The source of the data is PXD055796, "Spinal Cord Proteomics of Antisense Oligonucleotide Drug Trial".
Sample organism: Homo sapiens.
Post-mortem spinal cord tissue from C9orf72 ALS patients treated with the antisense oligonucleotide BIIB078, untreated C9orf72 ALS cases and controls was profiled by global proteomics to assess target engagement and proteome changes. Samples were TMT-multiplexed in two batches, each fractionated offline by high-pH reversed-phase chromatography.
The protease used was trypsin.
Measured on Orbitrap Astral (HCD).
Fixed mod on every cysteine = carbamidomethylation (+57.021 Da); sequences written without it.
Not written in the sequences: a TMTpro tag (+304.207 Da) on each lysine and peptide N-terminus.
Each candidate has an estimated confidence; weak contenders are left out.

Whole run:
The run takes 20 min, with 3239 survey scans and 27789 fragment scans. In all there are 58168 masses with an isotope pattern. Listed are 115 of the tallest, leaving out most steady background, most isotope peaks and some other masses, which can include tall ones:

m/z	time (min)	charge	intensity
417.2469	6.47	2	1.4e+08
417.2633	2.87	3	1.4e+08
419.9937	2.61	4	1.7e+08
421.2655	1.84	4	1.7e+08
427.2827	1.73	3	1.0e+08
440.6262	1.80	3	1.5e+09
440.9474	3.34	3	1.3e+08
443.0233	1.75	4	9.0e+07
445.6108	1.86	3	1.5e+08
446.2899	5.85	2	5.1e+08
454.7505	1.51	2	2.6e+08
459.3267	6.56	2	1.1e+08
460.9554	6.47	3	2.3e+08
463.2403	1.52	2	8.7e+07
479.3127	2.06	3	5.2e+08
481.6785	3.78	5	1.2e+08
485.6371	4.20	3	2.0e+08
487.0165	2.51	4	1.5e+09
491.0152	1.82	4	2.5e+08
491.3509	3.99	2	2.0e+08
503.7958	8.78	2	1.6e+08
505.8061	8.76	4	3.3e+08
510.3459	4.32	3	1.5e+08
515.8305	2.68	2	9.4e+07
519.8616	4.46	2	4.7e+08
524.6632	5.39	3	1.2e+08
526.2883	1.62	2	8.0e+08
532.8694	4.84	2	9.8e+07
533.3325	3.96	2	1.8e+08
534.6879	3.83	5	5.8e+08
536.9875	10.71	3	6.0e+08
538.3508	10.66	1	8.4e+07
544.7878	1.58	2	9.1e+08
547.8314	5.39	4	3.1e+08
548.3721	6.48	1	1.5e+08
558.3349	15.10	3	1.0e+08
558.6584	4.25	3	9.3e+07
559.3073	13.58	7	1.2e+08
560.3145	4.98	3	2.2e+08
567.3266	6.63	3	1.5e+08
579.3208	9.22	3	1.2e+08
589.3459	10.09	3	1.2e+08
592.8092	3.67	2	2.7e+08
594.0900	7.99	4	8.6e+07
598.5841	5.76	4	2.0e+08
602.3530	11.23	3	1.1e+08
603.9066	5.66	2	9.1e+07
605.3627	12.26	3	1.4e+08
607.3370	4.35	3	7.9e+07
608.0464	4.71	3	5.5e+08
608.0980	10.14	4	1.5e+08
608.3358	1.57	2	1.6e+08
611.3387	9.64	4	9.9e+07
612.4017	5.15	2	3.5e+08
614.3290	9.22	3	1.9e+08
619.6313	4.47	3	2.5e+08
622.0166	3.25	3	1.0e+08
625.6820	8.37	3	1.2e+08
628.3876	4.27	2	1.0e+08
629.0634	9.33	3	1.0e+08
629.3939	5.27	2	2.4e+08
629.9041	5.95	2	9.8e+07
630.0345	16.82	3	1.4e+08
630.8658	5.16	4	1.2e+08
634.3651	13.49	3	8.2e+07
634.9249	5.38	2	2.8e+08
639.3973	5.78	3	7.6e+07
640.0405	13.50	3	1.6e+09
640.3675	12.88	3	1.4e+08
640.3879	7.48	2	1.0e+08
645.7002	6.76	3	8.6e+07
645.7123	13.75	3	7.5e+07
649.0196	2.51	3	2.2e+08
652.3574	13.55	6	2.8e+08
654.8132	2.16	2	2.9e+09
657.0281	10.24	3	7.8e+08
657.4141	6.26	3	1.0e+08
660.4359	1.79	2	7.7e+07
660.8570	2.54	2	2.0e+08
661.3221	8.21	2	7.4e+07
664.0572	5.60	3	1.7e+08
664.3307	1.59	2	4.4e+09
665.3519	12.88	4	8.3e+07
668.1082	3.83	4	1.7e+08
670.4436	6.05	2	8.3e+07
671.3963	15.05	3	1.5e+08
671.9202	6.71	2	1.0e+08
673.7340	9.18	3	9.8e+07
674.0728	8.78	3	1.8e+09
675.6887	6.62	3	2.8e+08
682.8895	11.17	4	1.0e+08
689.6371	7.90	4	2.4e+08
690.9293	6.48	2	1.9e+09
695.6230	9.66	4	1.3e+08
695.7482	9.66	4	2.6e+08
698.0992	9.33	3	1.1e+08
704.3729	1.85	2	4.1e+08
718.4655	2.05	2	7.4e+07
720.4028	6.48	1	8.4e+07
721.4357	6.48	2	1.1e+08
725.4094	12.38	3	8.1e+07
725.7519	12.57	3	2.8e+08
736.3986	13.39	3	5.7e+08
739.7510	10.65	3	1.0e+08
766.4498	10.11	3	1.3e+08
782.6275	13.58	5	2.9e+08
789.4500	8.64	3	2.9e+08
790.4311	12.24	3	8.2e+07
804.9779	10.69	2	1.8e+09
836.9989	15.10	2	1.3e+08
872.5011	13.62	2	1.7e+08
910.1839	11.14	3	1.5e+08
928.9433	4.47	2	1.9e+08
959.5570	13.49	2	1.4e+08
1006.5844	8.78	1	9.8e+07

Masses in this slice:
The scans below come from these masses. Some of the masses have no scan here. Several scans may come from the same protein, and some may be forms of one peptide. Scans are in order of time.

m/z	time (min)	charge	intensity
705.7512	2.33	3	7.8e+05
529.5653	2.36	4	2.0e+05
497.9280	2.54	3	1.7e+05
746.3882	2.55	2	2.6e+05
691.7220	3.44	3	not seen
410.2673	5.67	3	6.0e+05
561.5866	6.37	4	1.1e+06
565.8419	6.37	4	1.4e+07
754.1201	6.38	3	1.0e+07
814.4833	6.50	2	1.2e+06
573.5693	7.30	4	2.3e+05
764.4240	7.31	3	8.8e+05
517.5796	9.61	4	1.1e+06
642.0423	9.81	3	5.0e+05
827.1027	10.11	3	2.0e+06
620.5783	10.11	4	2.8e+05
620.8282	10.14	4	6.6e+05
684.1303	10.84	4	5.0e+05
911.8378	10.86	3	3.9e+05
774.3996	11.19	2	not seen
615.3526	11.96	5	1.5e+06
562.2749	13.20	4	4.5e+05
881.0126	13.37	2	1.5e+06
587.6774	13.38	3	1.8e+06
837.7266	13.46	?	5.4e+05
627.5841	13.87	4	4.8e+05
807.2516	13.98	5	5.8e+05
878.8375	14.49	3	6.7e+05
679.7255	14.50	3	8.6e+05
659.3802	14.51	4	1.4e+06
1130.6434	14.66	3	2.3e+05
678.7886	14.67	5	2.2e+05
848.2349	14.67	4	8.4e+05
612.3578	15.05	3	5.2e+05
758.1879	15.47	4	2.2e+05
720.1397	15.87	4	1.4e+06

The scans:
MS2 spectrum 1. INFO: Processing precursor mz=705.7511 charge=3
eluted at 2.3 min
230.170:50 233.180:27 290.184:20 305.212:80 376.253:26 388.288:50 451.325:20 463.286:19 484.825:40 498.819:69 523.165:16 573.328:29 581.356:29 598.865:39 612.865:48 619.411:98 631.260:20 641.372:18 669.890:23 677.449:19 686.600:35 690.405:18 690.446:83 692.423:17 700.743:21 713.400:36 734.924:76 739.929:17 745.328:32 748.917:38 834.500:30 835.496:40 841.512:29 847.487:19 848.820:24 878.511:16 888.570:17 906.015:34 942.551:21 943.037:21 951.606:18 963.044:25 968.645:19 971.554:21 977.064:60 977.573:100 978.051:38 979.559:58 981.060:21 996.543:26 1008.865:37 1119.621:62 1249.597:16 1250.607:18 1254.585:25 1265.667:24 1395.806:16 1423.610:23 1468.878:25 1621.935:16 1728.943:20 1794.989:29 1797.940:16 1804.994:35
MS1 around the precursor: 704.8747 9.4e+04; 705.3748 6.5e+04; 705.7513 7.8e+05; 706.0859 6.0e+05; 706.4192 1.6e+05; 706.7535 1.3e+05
Marked peaks: 451.325 y1 +K, 619.411 y3 +PA, 690.446 y4 +A, 834.500 y6 +GS, 1119.621 y9 +PMG, 376.253 b1 +A, 498.819 b4++ +TSK, 612.865 b6++ +PM, 641.372 b7++ +G, 669.890 b8++ +G, 713.400 b9++ +S, 748.917 b10++ +A, 1621.935 y11-NH3, 739.929 b10-H2O++, 305.212 cleaved tag
Ranking:
- ATSKPMGGSAPAK: 99%
Protein: Cytoskeleton-associated protein 5 (CKAP5, Q14008)

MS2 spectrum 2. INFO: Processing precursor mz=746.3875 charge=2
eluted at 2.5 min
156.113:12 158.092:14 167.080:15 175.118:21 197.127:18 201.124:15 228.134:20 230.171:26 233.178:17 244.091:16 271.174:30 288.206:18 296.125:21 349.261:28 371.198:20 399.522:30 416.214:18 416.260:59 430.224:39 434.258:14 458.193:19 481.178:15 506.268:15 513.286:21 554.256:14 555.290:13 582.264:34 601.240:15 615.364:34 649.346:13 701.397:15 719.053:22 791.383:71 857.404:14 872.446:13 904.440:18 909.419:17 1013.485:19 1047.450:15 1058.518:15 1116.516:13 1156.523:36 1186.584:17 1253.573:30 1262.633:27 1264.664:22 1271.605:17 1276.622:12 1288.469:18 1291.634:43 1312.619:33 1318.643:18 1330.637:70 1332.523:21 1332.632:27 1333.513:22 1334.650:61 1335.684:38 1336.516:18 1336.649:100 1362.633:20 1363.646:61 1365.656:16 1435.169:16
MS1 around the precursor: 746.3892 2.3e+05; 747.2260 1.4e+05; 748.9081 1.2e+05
Marked peaks: 175.118 y1 +R, 288.206 y2 +L, 416.260 y3 +Q, 701.397 y6 +IGD, 1058.518 y9 +NEN, 434.258 b1 +E, 791.383 b4 +NEN, 158.092 y1-NH3, 271.174 y2-NH3, 513.286 y4-H2O, 1186.584 b8-H2O, 649.346 a3
Ranking:
- ENENIGDQLR: 95%
Protein: Golgin subfamily B member 1 (GOLGB1, Q14789)

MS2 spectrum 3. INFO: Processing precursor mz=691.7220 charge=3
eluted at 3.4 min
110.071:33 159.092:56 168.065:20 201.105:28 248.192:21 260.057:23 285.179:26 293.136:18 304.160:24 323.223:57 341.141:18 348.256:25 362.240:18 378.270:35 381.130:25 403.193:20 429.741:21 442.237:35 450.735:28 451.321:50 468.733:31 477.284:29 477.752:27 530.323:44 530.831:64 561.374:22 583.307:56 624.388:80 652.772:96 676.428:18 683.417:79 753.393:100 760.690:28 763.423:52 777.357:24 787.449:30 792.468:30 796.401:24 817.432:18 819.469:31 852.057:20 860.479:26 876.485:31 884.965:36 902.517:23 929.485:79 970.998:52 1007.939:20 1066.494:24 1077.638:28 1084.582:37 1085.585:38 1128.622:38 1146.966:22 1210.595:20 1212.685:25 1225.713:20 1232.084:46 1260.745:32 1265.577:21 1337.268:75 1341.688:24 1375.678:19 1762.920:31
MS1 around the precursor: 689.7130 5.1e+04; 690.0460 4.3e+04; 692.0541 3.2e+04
Marked peaks: 451.321 y1 +K, 819.469 y5, 876.485 y6 +G, 1260.745 y10, 450.735 b5++, 1084.582 b7 +AI, 429.741 y6-H2O++, 796.401 b4-NH3, 348.256 a1, 110.071 immonium H, 159.092 immonium W, 1085.585 b7 iso1
Ranking:
- ANHWSAIIGGSHSK: 45%
Protein: Spondin-1 (SPON1, Q9HCB6), if the peptide is right

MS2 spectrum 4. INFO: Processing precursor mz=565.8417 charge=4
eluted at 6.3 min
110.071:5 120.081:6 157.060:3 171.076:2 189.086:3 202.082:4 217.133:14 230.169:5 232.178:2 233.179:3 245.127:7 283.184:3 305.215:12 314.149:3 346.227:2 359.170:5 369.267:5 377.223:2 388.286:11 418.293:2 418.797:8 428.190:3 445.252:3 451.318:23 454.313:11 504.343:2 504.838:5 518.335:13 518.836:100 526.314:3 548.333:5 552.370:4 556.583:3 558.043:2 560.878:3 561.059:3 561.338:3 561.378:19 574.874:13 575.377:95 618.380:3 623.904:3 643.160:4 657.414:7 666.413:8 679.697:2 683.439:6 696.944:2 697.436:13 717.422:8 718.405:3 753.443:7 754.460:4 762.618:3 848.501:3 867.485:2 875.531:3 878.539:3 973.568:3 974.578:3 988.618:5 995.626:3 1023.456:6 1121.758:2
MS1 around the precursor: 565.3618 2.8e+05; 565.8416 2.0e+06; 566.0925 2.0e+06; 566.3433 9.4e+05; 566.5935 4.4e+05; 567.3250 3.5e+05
Marked peaks: 451.318 y1 +K, 283.184 y2++ +N, 666.413 y3 +T, 753.443 y4 +S, 377.223 y4++, 867.485 y5 +N, 369.267 b1++ +K, 418.797 b2++ +V, 454.313 b3++ +A, 518.836 b4++ +E, 575.377 b5++ +I, 623.904 b6++ +P, 697.436 b7++ +F, 754.460 b8++ +N, 848.501 b10++ +ST, 548.333 y2-NH3, 561.338 prec-H2O++++, 171.076 int(ST-H2O), 189.086 int(ST), 202.082 int(NS), 217.133 int(PF-CO), 245.127 int(PF), 359.170 int(PFN), 120.081 immonium F, 305.215 cleaved tag
Ranking:
- KVAEIPFNSTNK: 99%
Protein: Sodium/potassium-transporting ATPase subunit alpha-3 (ATP1A3, P13637) (or a close relative)

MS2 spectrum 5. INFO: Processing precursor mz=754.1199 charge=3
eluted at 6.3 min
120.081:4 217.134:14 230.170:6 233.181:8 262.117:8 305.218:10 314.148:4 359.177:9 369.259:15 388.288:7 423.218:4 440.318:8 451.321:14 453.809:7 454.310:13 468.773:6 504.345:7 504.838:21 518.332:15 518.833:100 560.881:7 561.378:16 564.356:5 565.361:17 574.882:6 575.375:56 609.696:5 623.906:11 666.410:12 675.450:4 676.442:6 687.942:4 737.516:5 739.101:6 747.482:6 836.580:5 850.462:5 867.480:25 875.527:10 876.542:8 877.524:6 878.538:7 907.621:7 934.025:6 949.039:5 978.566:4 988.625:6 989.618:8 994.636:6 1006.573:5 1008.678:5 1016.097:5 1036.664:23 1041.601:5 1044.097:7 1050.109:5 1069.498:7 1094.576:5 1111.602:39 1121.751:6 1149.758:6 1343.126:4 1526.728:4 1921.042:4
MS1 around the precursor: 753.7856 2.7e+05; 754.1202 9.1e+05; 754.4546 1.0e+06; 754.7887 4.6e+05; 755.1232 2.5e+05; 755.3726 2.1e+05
Same neutral mass as scan 4, at another charge and at about the same time. The peaks in common include that scan's b1++, b3++, b4++, b5++, b6++, y1, y3 and y5.
Marked peaks: 451.321 y1 +K, 565.361 y2 +N, 666.410 y3 +T, 867.480 y5 +NS, 1111.602 y7 +PF, 737.516 b1 +K, 369.259 b1++, 836.580 b2 +V, 907.621 b3 +A, 454.310 b3++, 1036.664 b4 +E, 518.833 b4++, 1149.758 b5 +I, 575.375 b5++, 623.906 b6++ +P, 850.462 y5-NH3, 1094.576 y7-NH3, 1121.751 a5, 262.117 int(FN), 120.081 immonium F
Ranking:
- KVAEIPFNSTNK: 99%
Protein: Sodium/potassium-transporting ATPase subunit alpha-3 (ATP1A3, P13637) (or a close relative)

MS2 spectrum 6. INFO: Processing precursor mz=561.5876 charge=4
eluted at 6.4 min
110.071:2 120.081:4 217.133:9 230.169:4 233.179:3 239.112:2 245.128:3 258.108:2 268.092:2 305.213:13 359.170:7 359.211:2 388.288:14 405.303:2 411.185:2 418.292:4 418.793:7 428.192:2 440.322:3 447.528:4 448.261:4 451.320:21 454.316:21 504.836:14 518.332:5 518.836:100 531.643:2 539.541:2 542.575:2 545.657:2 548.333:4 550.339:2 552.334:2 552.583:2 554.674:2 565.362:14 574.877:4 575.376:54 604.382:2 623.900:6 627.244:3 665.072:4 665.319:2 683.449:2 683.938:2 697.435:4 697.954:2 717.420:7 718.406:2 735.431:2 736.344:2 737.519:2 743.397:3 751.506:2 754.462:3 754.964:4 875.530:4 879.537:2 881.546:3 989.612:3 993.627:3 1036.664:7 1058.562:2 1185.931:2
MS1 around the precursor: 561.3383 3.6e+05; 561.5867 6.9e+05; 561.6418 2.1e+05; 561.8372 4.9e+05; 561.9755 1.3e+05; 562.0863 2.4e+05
Against scan 4, this peptide measures about 17.02 Da lighter. Recurring here: scan 4's b2++, b3++, b4++, b5++, b6++, b7++ and y1.
Marked peaks: 451.320 y1 +K, 565.362 y2 +N, 737.519 b1 +K, 418.793 b2++ +V, 454.316 b3++ +A, 1036.664 b4 +E, 518.836 b4++, 575.376 b5++ +I, 623.900 b6++ +P, 697.435 b7++ +F, 548.333 y2-NH3, 735.431 y4-H2O, 217.133 int(PF-CO), 245.128 int(PF), 120.081 immonium F, 305.213 cleaved tag
Ranking:
- KVAEIPFN(-nh3)STNK: 55%
- KVAEIPFNSTN(-nh3)K: 10%
Localization is not certain.
Protein: Sodium/potassium-transporting ATPase subunit alpha-3 (ATP1A3, P13637) (or a close relative), if the peptide is right

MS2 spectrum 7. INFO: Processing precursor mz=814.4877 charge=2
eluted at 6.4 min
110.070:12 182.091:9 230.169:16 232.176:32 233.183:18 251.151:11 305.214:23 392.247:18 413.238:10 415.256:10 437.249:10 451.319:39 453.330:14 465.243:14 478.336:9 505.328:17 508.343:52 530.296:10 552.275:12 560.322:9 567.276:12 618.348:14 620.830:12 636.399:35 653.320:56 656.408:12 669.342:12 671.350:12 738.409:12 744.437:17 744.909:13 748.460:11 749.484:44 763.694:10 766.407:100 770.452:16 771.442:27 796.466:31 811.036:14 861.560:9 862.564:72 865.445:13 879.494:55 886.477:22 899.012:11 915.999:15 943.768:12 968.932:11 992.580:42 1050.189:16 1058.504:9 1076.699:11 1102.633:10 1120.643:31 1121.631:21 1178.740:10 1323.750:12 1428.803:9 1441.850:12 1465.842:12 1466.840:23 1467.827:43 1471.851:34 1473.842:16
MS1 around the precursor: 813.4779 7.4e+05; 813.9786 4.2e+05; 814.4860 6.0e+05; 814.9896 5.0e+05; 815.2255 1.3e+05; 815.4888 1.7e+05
Marked peaks: 451.319 y1 +K, 508.343 y2 +G, 636.399 y3 +Q, 749.484 y4 +L, 862.564 y5 +L, 1076.699 y7 +TI, 465.243 b1 +C, 552.275 b2 +S, 653.320 b3 +T, 766.407 b4 +I, 879.494 b5 +L, 992.580 b6 +L, 1120.643 b7 +Q, 1102.633 b7-H2O, 437.249 a1, 738.409 a4, 415.256 int(STIL), 305.214 cleaved tag
Ranking:
- CSTILLQGK: 99%
Protein: Sodium/potassium-transporting ATPase subunit alpha-3 (ATP1A3, P13637)

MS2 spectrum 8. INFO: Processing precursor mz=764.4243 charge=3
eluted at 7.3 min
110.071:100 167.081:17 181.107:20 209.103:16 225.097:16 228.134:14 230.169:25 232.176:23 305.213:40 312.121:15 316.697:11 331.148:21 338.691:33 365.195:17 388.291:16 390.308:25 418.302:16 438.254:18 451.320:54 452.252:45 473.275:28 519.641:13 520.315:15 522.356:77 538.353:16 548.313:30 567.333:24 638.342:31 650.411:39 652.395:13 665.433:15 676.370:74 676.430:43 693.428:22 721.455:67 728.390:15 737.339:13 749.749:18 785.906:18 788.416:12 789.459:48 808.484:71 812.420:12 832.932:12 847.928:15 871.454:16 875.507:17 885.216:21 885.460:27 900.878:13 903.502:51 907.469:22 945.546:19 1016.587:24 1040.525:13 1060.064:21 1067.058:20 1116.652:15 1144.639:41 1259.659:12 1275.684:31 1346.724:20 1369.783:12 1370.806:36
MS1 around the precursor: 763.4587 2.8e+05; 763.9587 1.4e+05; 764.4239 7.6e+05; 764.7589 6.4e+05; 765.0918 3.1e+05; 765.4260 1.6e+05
Marked peaks: 451.320 y1 +K, 522.356 y2 +A, 650.411 y3 +Q, 721.455 y4 +A, 808.484 y5 +S, 945.546 y6 +H, 473.275 y6++, 638.342 y9++ +QMA, 548.313 b2 +GW, 676.370 b3 +Q, 789.459 b4 +L, 903.502 b5 +N, 1016.587 b6 +L, 1144.639 b7 +Q, 1275.684 b8 +M, 1346.724 b9 +A, 785.906 b11++ +HS, 885.460 b13++ +AQ, 812.420 b12-H2O++, 520.315 a2, 875.507 a5, 1116.652 a7, 181.107 int(AH-CO), 209.103 int(AH), 225.097 int(HS), 228.134 int(LN), 110.071 immonium H, 305.213 cleaved tag
Ranking:
- GWQLNLQMAHSAQAK: 99%
Protein: COMM domain-containing protein 10 (COMMD10, Q9Y6G5)

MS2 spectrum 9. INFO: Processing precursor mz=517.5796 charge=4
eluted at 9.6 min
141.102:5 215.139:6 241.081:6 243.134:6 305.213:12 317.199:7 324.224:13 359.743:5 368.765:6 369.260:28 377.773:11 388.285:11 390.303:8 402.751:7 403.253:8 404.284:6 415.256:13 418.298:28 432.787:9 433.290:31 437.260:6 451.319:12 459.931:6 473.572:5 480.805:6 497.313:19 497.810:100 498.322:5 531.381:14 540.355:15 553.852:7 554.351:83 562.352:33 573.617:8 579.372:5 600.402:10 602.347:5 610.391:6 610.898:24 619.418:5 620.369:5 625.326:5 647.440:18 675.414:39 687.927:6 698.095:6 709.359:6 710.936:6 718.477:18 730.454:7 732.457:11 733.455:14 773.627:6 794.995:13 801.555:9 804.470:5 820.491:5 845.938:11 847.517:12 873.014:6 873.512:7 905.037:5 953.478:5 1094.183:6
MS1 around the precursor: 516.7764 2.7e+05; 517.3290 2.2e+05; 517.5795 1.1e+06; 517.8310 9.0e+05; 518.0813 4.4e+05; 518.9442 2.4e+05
Marked peaks: 451.319 y1 +K, 647.440 y3 +LT(-h2o), 324.224 y3++, 718.477 y4 +A, 359.743 y4++, 847.517 y5 +E, 480.805 y6++ +L, 369.260 b1++ +K, 433.290 b2++ +Q, 497.810 b3++ +E, 554.351 b4++ +L, 610.898 b5++ +L, 675.414 b6++ +E, 710.936 b7++ +A, 415.256 y5-H2O++, 215.139 int(EL-CO), 243.134 int(EL), 305.213 cleaved tag
Ranking:
- KQELLEALT(-h2o)K: 90%
Protein: X-ray repair cross-complementing protein 6 (XRCC6, P12956)

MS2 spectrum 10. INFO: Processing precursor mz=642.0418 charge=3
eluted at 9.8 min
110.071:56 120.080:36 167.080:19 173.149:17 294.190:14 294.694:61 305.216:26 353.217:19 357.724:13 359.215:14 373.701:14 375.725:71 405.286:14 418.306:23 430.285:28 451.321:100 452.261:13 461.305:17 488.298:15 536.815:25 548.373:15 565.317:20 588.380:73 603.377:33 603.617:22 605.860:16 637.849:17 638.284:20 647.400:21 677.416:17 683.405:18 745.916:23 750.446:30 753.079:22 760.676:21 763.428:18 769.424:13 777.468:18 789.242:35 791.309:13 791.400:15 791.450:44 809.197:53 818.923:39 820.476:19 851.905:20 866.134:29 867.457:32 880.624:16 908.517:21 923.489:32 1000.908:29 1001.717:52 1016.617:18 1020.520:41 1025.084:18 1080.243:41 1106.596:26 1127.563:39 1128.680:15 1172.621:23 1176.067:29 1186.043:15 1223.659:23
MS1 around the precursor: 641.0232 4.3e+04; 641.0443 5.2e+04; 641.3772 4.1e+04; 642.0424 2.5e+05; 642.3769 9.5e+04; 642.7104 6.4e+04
Marked peaks: 451.321 y1 +K, 588.380 y2 +H, 294.694 y2++, 452.261 y5++ +SDL, 1016.617 y6 +L, 418.306 b1 +L, 603.377 b3 +AN, 750.446 b4 +F, 908.517 b6 +AS, 1223.659 b9 +LSD, 110.071 immonium H, 120.080 immonium F, 305.216 cleaved tag
Ranking:
- LANFASLSDLHK: 99%
Protein: Acyl-coenzyme A diphosphatase NUDT19 (NUDT19, A8MXV4)

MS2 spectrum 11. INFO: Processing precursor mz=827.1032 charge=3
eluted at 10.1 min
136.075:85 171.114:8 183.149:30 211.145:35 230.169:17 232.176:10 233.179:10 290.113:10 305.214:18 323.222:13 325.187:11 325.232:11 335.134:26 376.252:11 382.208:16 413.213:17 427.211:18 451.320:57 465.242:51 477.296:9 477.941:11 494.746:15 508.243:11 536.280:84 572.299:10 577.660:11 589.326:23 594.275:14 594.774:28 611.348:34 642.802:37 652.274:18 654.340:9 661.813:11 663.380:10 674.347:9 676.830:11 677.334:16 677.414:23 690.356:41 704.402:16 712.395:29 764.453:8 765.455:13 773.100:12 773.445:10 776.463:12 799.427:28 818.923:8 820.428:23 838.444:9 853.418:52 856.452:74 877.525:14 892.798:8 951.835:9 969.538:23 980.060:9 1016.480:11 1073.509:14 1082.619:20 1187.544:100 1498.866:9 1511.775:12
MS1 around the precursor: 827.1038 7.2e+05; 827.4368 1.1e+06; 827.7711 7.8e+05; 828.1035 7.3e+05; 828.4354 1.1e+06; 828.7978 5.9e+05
Marked peaks: 451.320 y1 +K, 611.348 y2 +C, 712.395 y3 +T, 799.427 y4 +S, 856.452 y5 +G, 969.538 y6 +I, 1082.619 y7 +L, 465.242 b1 +C, 536.280 b2 +A, 690.356 b4 +PG, 853.418 b5 +Y, 1016.480 b6 +Y, 1073.509 b7 +G, 1187.544 b8 +N, 838.444 y5-H2O, 171.114 int(IG), 183.149 int(PL-CO), 211.145 int(PL), 325.187 int(NPL), 335.134 int(YGN), 382.208 int(GNPL), 652.274 int(PGYYGN), 136.075 immonium Y, 305.214 cleaved tag
Ranking:
- CAPGYYGNPLLIGSTCK: 99%
Protein: Laminin subunit alpha-4 (LAMA4, Q16363)

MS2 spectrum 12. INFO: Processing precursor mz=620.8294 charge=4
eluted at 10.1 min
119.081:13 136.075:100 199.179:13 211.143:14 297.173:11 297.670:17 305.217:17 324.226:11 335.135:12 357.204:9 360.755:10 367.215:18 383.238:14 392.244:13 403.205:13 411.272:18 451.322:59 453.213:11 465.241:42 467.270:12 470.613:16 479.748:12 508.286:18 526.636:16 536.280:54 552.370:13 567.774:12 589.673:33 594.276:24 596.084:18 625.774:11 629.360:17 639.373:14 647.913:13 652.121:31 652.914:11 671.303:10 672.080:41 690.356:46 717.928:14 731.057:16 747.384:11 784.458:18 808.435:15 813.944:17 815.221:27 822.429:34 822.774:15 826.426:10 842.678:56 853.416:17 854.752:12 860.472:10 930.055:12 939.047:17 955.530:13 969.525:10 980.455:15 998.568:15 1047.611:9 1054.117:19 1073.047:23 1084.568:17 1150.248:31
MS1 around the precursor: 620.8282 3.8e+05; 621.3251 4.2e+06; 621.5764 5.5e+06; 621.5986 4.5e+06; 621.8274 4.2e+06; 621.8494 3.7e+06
Marked peaks: 451.322 y1 +K, 969.525 y6, 813.944 y12++, 465.241 b1 +C, 536.280 b2 +A, 690.356 b4 +PG, 853.416 b5 +Y, 297.670 y2-NH3++, 508.286 a2, 324.226 int(PLL), 335.135 int(YGN), 136.075 immonium Y
Ranking:
- CAPGYYGNPLLIGSTCK via the M+1 peak: 70%
Protein: Laminin subunit alpha-4 (LAMA4, Q16363), if the peptide is right

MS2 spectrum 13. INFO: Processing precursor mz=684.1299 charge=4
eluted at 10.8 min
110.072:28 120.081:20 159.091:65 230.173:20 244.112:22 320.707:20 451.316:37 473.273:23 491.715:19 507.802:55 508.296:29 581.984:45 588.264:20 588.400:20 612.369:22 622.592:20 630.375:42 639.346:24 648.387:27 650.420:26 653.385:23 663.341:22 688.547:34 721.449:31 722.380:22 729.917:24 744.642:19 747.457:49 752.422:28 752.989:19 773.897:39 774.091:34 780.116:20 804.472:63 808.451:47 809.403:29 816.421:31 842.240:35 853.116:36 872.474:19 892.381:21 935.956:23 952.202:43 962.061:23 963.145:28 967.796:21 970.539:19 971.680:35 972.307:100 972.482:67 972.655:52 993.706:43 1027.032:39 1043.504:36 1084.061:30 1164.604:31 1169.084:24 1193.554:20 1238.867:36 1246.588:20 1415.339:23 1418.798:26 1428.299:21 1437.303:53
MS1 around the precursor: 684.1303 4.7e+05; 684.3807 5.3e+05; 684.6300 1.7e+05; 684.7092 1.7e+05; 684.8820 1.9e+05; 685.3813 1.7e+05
Against scan 8, this peptide measures about 442.24 Da heavier. The peaks in common include that scan's y1, y3, y4 and y6++.
Marked peaks: 451.316 y1 +K, 650.420 y3 +QA, 721.449 y4 +A, 473.273 y6++ +HS, 808.451 y12++, 872.474 y13++ +Q, 581.984 y13+++, 648.387 b3 +LET, 747.457 b4 +V, 804.472 b5 +G, 630.375 b3-H2O, 110.072 immonium H, 159.091 immonium W
Ranking:
- LETVGWQLNLQMAHSAQAK: 99%
Protein: COMM domain-containing protein 10 (COMMD10, Q9Y6G5)

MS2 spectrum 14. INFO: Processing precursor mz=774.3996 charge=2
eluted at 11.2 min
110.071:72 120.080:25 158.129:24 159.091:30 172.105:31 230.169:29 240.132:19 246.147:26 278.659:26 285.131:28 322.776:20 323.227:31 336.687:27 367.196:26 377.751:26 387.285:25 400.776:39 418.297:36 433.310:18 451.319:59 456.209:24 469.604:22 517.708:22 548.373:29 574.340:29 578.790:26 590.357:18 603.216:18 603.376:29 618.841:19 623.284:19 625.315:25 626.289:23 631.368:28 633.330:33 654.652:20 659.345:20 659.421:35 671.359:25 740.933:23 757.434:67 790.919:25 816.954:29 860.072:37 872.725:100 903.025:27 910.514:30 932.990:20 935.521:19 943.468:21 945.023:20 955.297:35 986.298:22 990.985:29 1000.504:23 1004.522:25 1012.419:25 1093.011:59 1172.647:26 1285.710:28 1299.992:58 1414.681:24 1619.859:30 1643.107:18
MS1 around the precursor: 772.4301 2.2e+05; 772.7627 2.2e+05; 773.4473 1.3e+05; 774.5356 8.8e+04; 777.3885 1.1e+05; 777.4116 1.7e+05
Marked peaks: none
Ranking: unidentified

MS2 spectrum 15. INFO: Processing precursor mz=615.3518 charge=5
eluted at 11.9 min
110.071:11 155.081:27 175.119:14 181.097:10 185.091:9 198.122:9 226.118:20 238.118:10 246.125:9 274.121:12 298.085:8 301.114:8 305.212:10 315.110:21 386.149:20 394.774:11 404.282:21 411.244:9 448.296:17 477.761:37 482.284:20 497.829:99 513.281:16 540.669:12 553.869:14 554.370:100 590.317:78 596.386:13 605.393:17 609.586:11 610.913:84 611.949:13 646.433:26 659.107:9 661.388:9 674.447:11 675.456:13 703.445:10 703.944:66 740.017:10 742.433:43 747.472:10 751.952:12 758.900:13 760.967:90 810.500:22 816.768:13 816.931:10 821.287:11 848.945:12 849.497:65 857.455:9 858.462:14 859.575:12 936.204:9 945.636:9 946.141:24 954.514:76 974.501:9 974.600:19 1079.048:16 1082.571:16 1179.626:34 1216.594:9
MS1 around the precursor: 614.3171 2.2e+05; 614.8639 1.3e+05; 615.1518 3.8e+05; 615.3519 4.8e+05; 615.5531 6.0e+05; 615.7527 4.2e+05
Marked peaks: 175.119 y1 +R, 411.244 y3 +HV, 482.284 y4 +A, 742.433 y6 +FL, 857.455 y7 +D, 954.514 y8 +P, 477.761 y8++, 513.281 y9++ +A, 1082.571 y10 +G, 1179.626 y11 +P, 590.317 y11++, 448.296 b3++ +KGT, 497.829 b4++ +V, 554.370 b5++ +L, 610.913 b6++ +L, 646.433 b7++ +A, 703.944 b8++ +D, 760.967 b9++ +N, 810.500 b10++ +V, 155.081 int(PG), 226.118 int(PGA), 246.125 int(IC-CO), 274.121 int(IC), 301.114 int(ADN), 315.110 int(CPG), 386.149 int(CPGA), 110.071 immonium H, 305.212 cleaved tag, 858.462 y7 iso1
Ranking:
- KGTVLLADNVICPGAPDFLAHVR via the M+1 peak: 99%
Protein: Catechol O-methyltransferase (COMT, P21964)

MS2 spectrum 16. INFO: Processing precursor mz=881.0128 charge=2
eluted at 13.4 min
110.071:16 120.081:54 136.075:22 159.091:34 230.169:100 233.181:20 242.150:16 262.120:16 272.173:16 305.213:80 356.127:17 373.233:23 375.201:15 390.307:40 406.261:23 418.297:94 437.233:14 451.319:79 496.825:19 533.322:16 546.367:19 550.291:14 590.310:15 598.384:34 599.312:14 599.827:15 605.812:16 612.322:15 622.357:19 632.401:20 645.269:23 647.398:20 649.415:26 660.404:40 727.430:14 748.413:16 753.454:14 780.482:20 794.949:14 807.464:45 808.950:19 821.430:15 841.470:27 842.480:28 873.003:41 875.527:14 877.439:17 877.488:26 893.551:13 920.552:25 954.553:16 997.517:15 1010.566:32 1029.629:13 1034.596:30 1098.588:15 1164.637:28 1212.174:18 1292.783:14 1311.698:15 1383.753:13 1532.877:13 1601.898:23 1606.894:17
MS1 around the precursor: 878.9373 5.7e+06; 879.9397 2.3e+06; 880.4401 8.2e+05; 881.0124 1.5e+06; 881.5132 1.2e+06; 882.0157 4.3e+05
Marked peaks: 451.319 y1 +K, 598.384 y2 +F, 727.430 y3 +E, 841.470 y4 +N, 954.553 y5 +L, 418.297 b1 +I, 660.404 b3 +QN, 807.464 b4 +F, 920.552 b5 +L, 1034.596 b6 +N, 599.827 y7-NH3++, 390.307 a1, 632.401 a3, 375.201 int(NFL), 120.081 immonium F, 305.213 cleaved tag, 842.480 y4 iso1
Ranking:
- IQNFLNEFK: 99%
Protein: Uncharacterized protein CXorf38 (CXorf38, Q8TB03)

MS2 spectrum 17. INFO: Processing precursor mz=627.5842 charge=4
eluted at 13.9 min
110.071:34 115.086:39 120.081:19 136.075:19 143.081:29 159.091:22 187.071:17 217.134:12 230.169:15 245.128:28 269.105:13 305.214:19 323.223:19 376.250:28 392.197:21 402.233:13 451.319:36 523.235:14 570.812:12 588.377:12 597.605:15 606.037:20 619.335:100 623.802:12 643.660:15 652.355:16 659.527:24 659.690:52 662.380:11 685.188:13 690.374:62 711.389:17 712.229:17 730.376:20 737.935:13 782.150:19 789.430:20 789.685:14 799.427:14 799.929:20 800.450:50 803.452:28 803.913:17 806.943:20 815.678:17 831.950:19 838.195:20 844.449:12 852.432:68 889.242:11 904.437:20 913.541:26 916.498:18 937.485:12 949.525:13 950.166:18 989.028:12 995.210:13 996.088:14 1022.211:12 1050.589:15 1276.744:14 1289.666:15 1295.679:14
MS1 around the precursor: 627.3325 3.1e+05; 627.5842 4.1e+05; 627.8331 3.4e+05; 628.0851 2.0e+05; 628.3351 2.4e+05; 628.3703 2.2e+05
Marked peaks: 451.319 y1 +K, 800.450 y4 +GYE, 913.541 y5 +L, 1050.589 y6 +H, 730.376 y9++ +FMM, 803.913 y10++ +F, 852.432 y11++ +P, 376.250 b1 +A, 619.335 b3 +QD, 690.374 b4 +A, 803.452 b5 +L, 662.380 a4, 392.197 int(PFF), 523.235 int(PFFM), 110.071 immonium H, 120.081 immonium F, 136.075 immonium Y, 305.214 cleaved tag
Ranking:
- AQDALPFFMMHLGYEK via the M+1 peak: 99%
Protein: Cytoskeleton-associated protein 5 (CKAP5, Q14008)

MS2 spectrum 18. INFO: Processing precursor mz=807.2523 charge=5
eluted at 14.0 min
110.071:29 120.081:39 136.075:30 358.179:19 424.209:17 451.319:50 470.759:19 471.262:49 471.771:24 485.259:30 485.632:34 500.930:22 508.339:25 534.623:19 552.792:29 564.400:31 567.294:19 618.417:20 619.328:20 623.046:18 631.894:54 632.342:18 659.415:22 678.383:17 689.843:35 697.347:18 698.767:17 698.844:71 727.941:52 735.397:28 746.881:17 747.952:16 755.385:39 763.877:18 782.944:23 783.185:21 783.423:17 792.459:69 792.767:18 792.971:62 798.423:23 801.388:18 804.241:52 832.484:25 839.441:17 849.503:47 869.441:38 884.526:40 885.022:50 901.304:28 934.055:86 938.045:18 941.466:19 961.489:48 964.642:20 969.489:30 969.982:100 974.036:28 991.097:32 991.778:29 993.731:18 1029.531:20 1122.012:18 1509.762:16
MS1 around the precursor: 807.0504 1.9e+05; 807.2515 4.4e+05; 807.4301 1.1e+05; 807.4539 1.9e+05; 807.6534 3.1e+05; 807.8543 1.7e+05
Marked peaks: 451.319 y1 +K, 564.400 y2 +I, 659.415 y9++, 727.941 y10++ +H, 485.632 y10+++, 792.459 y11++ +E, 884.526 y13++ +AI, 934.055 y14++ +V, 623.046 y14+++, 678.383 b3 +MLE, 735.397 b4 +G, 485.259 b6++ +PH, 698.844 b9++ +YYT, 1509.762 b10 +I, 755.385 b10++, 869.441 b12++ +LD, 941.466 b14++ +SG, 969.982 b15++ +G, 689.843 b9-H2O++, 110.071 immonium H, 136.075 immonium Y, 885.022 y13++ iso1
Ranking:
- MLEGPHYYTILDSGGIIVAIEHSSRPINVIK via the M+1 peak: 99%
Protein: Sortilin (SORT1, Q99523)

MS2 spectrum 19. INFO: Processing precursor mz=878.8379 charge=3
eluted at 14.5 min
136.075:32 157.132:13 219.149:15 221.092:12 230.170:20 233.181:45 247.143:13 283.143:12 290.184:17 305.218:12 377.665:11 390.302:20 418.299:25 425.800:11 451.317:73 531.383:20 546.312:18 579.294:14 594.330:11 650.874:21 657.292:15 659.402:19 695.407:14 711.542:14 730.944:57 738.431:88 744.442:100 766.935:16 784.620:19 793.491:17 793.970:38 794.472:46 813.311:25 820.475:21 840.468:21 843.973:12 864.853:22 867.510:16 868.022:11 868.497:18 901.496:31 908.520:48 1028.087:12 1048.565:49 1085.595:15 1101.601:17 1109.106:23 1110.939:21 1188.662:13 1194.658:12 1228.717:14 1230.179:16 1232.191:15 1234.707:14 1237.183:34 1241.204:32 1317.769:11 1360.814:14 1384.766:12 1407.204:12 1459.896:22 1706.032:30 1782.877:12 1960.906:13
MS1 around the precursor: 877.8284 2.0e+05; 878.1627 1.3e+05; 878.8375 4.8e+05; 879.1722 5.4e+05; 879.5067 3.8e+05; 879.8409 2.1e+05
Marked peaks: 451.317 y1 +K, 738.431 y4 +GTE, 901.496 y5 +Y, 1048.565 y6 +F, 1109.106 y17++, 418.299 b1 +I, 531.383 b2 +I, 820.475 b5 +SSD, 1317.769 b9, 744.442 b11++ +AV, 793.970 b12++ +V, 867.510 b13++ +F, 594.330 b8-NH3++, 650.874 b9-NH3++, 390.302 a1, 219.149 int(VF-CO), 221.092 int(YG), 247.143 int(VF), 136.075 immonium Y, 794.472 b12++ iso1
Ranking:
- IISSDRDLLAVVFYGTEK: 99%
Protein: X-ray repair cross-complementing protein 6 (XRCC6, P12956)

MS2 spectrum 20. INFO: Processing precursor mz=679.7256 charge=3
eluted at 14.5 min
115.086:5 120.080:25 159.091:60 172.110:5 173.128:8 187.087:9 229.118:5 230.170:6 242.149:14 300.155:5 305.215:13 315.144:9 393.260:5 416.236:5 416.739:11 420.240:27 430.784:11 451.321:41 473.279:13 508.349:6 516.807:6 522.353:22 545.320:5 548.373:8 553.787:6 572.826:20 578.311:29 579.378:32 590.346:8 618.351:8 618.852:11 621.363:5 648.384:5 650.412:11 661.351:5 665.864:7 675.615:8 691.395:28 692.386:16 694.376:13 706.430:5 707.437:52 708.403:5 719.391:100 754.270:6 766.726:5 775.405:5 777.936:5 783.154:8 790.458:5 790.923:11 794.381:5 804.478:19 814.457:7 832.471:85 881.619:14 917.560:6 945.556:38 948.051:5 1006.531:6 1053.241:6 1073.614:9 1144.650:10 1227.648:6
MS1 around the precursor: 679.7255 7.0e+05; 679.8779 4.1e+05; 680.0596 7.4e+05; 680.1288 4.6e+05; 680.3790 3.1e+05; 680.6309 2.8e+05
Marked peaks: 451.321 y1 +K, 522.353 y2 +A, 579.378 y3 +G, 650.412 y4 +A, 707.437 y5 +G, 420.240 b1 +D, 590.346 b3 +LG, 719.391 b4 +E, 832.471 b5 +L, 945.556 b6 +L, 1073.614 b7 +Q, 1144.650 b8 +A, 814.457 b5-H2O, 691.395 a4, 804.478 a5, 917.560 a6, 242.149 int(LQ), 300.155 int(LGE), 315.144 int(AWG), 159.091 immonium W, 305.215 cleaved tag
Ranking:
- DLGELLQAWGAGAK: 99%
Protein: Coiled-coil domain-containing protein 22 (CCDC22, O60826)

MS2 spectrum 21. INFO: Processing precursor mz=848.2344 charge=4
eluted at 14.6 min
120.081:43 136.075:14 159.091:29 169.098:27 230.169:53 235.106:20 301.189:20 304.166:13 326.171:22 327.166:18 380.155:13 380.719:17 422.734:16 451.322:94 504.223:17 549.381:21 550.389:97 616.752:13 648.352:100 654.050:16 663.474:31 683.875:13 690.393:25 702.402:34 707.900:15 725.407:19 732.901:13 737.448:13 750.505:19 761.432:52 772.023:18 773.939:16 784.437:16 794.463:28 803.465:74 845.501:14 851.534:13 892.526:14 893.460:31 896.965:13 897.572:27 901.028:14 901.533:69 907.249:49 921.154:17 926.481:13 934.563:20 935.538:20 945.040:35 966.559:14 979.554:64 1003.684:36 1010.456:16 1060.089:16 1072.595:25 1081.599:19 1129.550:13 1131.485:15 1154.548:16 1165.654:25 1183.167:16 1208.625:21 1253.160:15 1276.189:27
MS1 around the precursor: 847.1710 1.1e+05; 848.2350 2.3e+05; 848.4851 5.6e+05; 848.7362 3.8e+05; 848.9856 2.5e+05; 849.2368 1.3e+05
Marked peaks: 451.322 y1 +K, 550.389 y2 +V, 663.474 y3 +I, 750.505 y4 +S, 897.572 y5 +F, 707.900 y9++, 648.352 b3 +DVE, 761.432 b4 +I, 803.465 b9++, 901.533 b11++ +PV, 945.040 b12++ +S, 1081.599 b14++ +SW, 1165.654 b16++ +PA, 794.463 b9-H2O++, 892.526 b11-H2O++, 979.554 b13-H2O++, 1072.595 b14-H2O++, 169.098 int(PA), 235.106 int(AY), 326.171 int(PLD), 845.501 int(PLDSK), 120.081 immonium F, 136.075 immonium Y, 159.091 immonium W
Ranking:
- DVEIPLDSKPVSSWPAYFSIVK: 99%
Protein: Laminin subunit alpha-4 (LAMA4, Q16363)

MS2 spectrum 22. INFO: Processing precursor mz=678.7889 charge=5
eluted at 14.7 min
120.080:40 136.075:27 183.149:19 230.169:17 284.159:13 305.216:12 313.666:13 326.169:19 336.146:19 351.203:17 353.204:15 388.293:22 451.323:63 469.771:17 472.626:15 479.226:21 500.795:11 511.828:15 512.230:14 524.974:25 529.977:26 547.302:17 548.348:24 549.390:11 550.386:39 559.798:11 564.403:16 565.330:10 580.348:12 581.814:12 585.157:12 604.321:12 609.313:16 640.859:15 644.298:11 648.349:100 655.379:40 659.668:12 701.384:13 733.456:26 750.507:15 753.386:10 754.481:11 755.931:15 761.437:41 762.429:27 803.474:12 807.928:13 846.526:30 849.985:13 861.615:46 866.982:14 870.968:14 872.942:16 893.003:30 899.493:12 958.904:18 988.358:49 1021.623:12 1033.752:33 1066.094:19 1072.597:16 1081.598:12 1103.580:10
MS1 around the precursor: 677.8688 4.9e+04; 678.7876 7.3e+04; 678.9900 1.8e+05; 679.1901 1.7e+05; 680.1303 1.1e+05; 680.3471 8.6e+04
Same neutral mass as scan 21, in a different charge state and at about the same time. Recurring here: that scan's b3, b4, b9++, b14++, y1, y2 and y4.
Marked peaks: 451.323 y1 +K, 550.386 y2 +V, 750.507 y4 +SI, 893.003 y13++, 648.349 b3 +DVE, 761.437 b4 +I, 803.474 b9++, 1081.598 b14++, 1072.597 b14-H2O++, 284.159 int(PVS), 326.169 int(PLD), 120.080 immonium F, 136.075 immonium Y, 305.216 cleaved tag
Ranking:
- DVEIPLDSKPVSSWPAYFSIVK: 90%
Protein: Laminin subunit alpha-4 (LAMA4, Q16363)

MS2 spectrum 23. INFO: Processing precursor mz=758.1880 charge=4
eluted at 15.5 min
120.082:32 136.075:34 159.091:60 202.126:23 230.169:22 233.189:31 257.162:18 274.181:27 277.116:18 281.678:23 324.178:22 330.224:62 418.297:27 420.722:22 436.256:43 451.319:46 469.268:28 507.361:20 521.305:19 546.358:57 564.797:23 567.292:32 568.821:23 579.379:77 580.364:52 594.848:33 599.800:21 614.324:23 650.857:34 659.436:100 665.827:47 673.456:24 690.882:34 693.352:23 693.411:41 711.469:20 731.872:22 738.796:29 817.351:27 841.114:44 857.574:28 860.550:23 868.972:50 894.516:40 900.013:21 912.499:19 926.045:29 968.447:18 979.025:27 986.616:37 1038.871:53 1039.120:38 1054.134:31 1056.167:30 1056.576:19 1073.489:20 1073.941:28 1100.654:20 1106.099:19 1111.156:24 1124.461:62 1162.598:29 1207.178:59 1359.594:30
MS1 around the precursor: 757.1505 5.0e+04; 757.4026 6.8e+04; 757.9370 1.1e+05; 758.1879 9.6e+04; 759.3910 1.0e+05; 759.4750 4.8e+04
Marked peaks: 451.319 y1 +K, 580.364 y2 +E, 894.516 y4 +QW, 418.297 b1 +L, 546.358 b2 +Q, 659.436 b3 +L, 857.574 b5 +VV, 986.616 b6 +E, 1100.654 b7 +N, 1039.120 b16++, 281.678 y2-H2O++, 912.499 y13-NH3++, 159.091 immonium W
Ranking:
- LQLVVENSAQ(deam)RVIHLAGQWEK via the M+2 peak: 45%
- LQLVVEN(deam)SAQRVIHLAGQWEK via the M+2 peak: 30%
- LQLVVENSAQRVIHLAGQ(deam)WEK via the M+2 peak: 5%
Protein: Coiled-coil domain-containing protein 22 (CCDC22, O60826), if the peptide is right

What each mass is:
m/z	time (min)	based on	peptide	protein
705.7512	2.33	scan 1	ATSKPMGGSAPAK	CKAP5
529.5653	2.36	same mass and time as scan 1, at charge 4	ATSKPMGGSAPAK	CKAP5
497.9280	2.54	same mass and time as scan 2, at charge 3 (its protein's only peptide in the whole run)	ENENIGDQLR	GOLGB1 (rests on one peptide)
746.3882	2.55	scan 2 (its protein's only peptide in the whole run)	ENENIGDQLR	GOLGB1 (rests on one peptide)
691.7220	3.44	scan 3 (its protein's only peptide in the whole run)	ANHWSAIIGGSHSK (only a guess)	SPON1, if the peptide is right (rests on one peptide)
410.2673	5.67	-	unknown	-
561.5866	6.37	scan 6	KVAEIPFN(-nh3)STNK (uncertain)	ATP1A3 (or a close relative), if the peptide is right
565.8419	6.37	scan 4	KVAEIPFNSTNK	ATP1A3 (or a close relative)
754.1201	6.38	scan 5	KVAEIPFNSTNK	ATP1A3 (or a close relative)
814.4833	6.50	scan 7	CSTILLQGK	ATP1A3
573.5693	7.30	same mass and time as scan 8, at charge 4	GWQLNLQMAHSAQAK	COMMD10
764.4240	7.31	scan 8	GWQLNLQMAHSAQAK	COMMD10
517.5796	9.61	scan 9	KQELLEALT(-h2o)K	XRCC6
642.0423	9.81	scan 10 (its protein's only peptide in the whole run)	LANFASLSDLHK	NUDT19 (rests on one peptide)
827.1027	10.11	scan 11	CAPGYYGNPLLIGSTCK	LAMA4
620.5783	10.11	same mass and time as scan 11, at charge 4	CAPGYYGNPLLIGSTCK	LAMA4
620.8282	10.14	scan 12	CAPGYYGNPLLIGSTCK via the M+1 peak (uncertain)	LAMA4, if the peptide is right
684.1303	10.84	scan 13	LETVGWQLNLQMAHSAQAK	COMMD10
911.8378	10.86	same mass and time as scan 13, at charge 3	LETVGWQLNLQMAHSAQAK	COMMD10
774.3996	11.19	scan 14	unknown	-
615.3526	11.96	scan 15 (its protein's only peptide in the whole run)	KGTVLLADNVICPGAPDFLAHVR via the M+1 peak	COMT (rests on one peptide)
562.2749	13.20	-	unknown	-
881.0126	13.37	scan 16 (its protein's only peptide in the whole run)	IQNFLNEFK	CXorf38 (rests on one peptide)
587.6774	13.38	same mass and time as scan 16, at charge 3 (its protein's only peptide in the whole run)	IQNFLNEFK	CXorf38 (rests on one peptide)
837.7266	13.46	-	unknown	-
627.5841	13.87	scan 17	AQDALPFFMMHLGYEK via the M+1 peak	CKAP5
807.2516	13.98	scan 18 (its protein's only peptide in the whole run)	MLEGPHYYTILDSGGIIVAIEHSSRPINVIK via the M+1 peak	SORT1 (rests on one peptide)
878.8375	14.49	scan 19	IISSDRDLLAVVFYGTEK	XRCC6
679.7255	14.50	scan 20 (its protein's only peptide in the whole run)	DLGELLQAWGAGAK	CCDC22 (rests on one peptide)
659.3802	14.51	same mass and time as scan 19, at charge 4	IISSDRDLLAVVFYGTEK	XRCC6
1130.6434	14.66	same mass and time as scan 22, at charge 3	DVEIPLDSKPVSSWPAYFSIVK	LAMA4
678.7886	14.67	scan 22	DVEIPLDSKPVSSWPAYFSIVK	LAMA4
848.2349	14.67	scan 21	DVEIPLDSKPVSSWPAYFSIVK	LAMA4
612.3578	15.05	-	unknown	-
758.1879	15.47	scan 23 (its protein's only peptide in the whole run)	LQLVVENSAQ(deam)RVIHLAGQWEK via the M+2 peak (only a guess)	CCDC22, if the peptide is right (rests on one peptide)
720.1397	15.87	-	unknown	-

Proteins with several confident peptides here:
- Scans 1 and 17: 2 peptides of Cytoskeleton-associated protein 5 (CKAP5, Q14008). These scans cover residues 1038-1053 and 1090-1102 of its 2032 residues.
- Scans 4, 5 and 7: 2 peptides of Sodium/potassium-transporting ATPase subunit alpha-3 (ATP1A3, P13637). These scans cover residues 466-477 and 508-516 of its 1013 residues. 1 of the peptides could also come from a close relative. Scan 6 may belong here too.
- Scans 8 and 13: 2 peptides of COMM domain-containing protein 10 (COMMD10, Q9Y6G5). These scans cover residues 134-152 of its 202 residues.
- Scans 9 and 19: 2 peptides of X-ray repair cross-complementing protein 6 (XRCC6, P12956). These scans cover residues 75-92 and 596-605 of its 609 residues.
- Scans 11, 21 and 22: 2 peptides of Laminin subunit alpha-4 (LAMA4, Q16363). These scans cover residues 169-185 and 914-935 of its 1823 residues. Scan 12 may belong here too.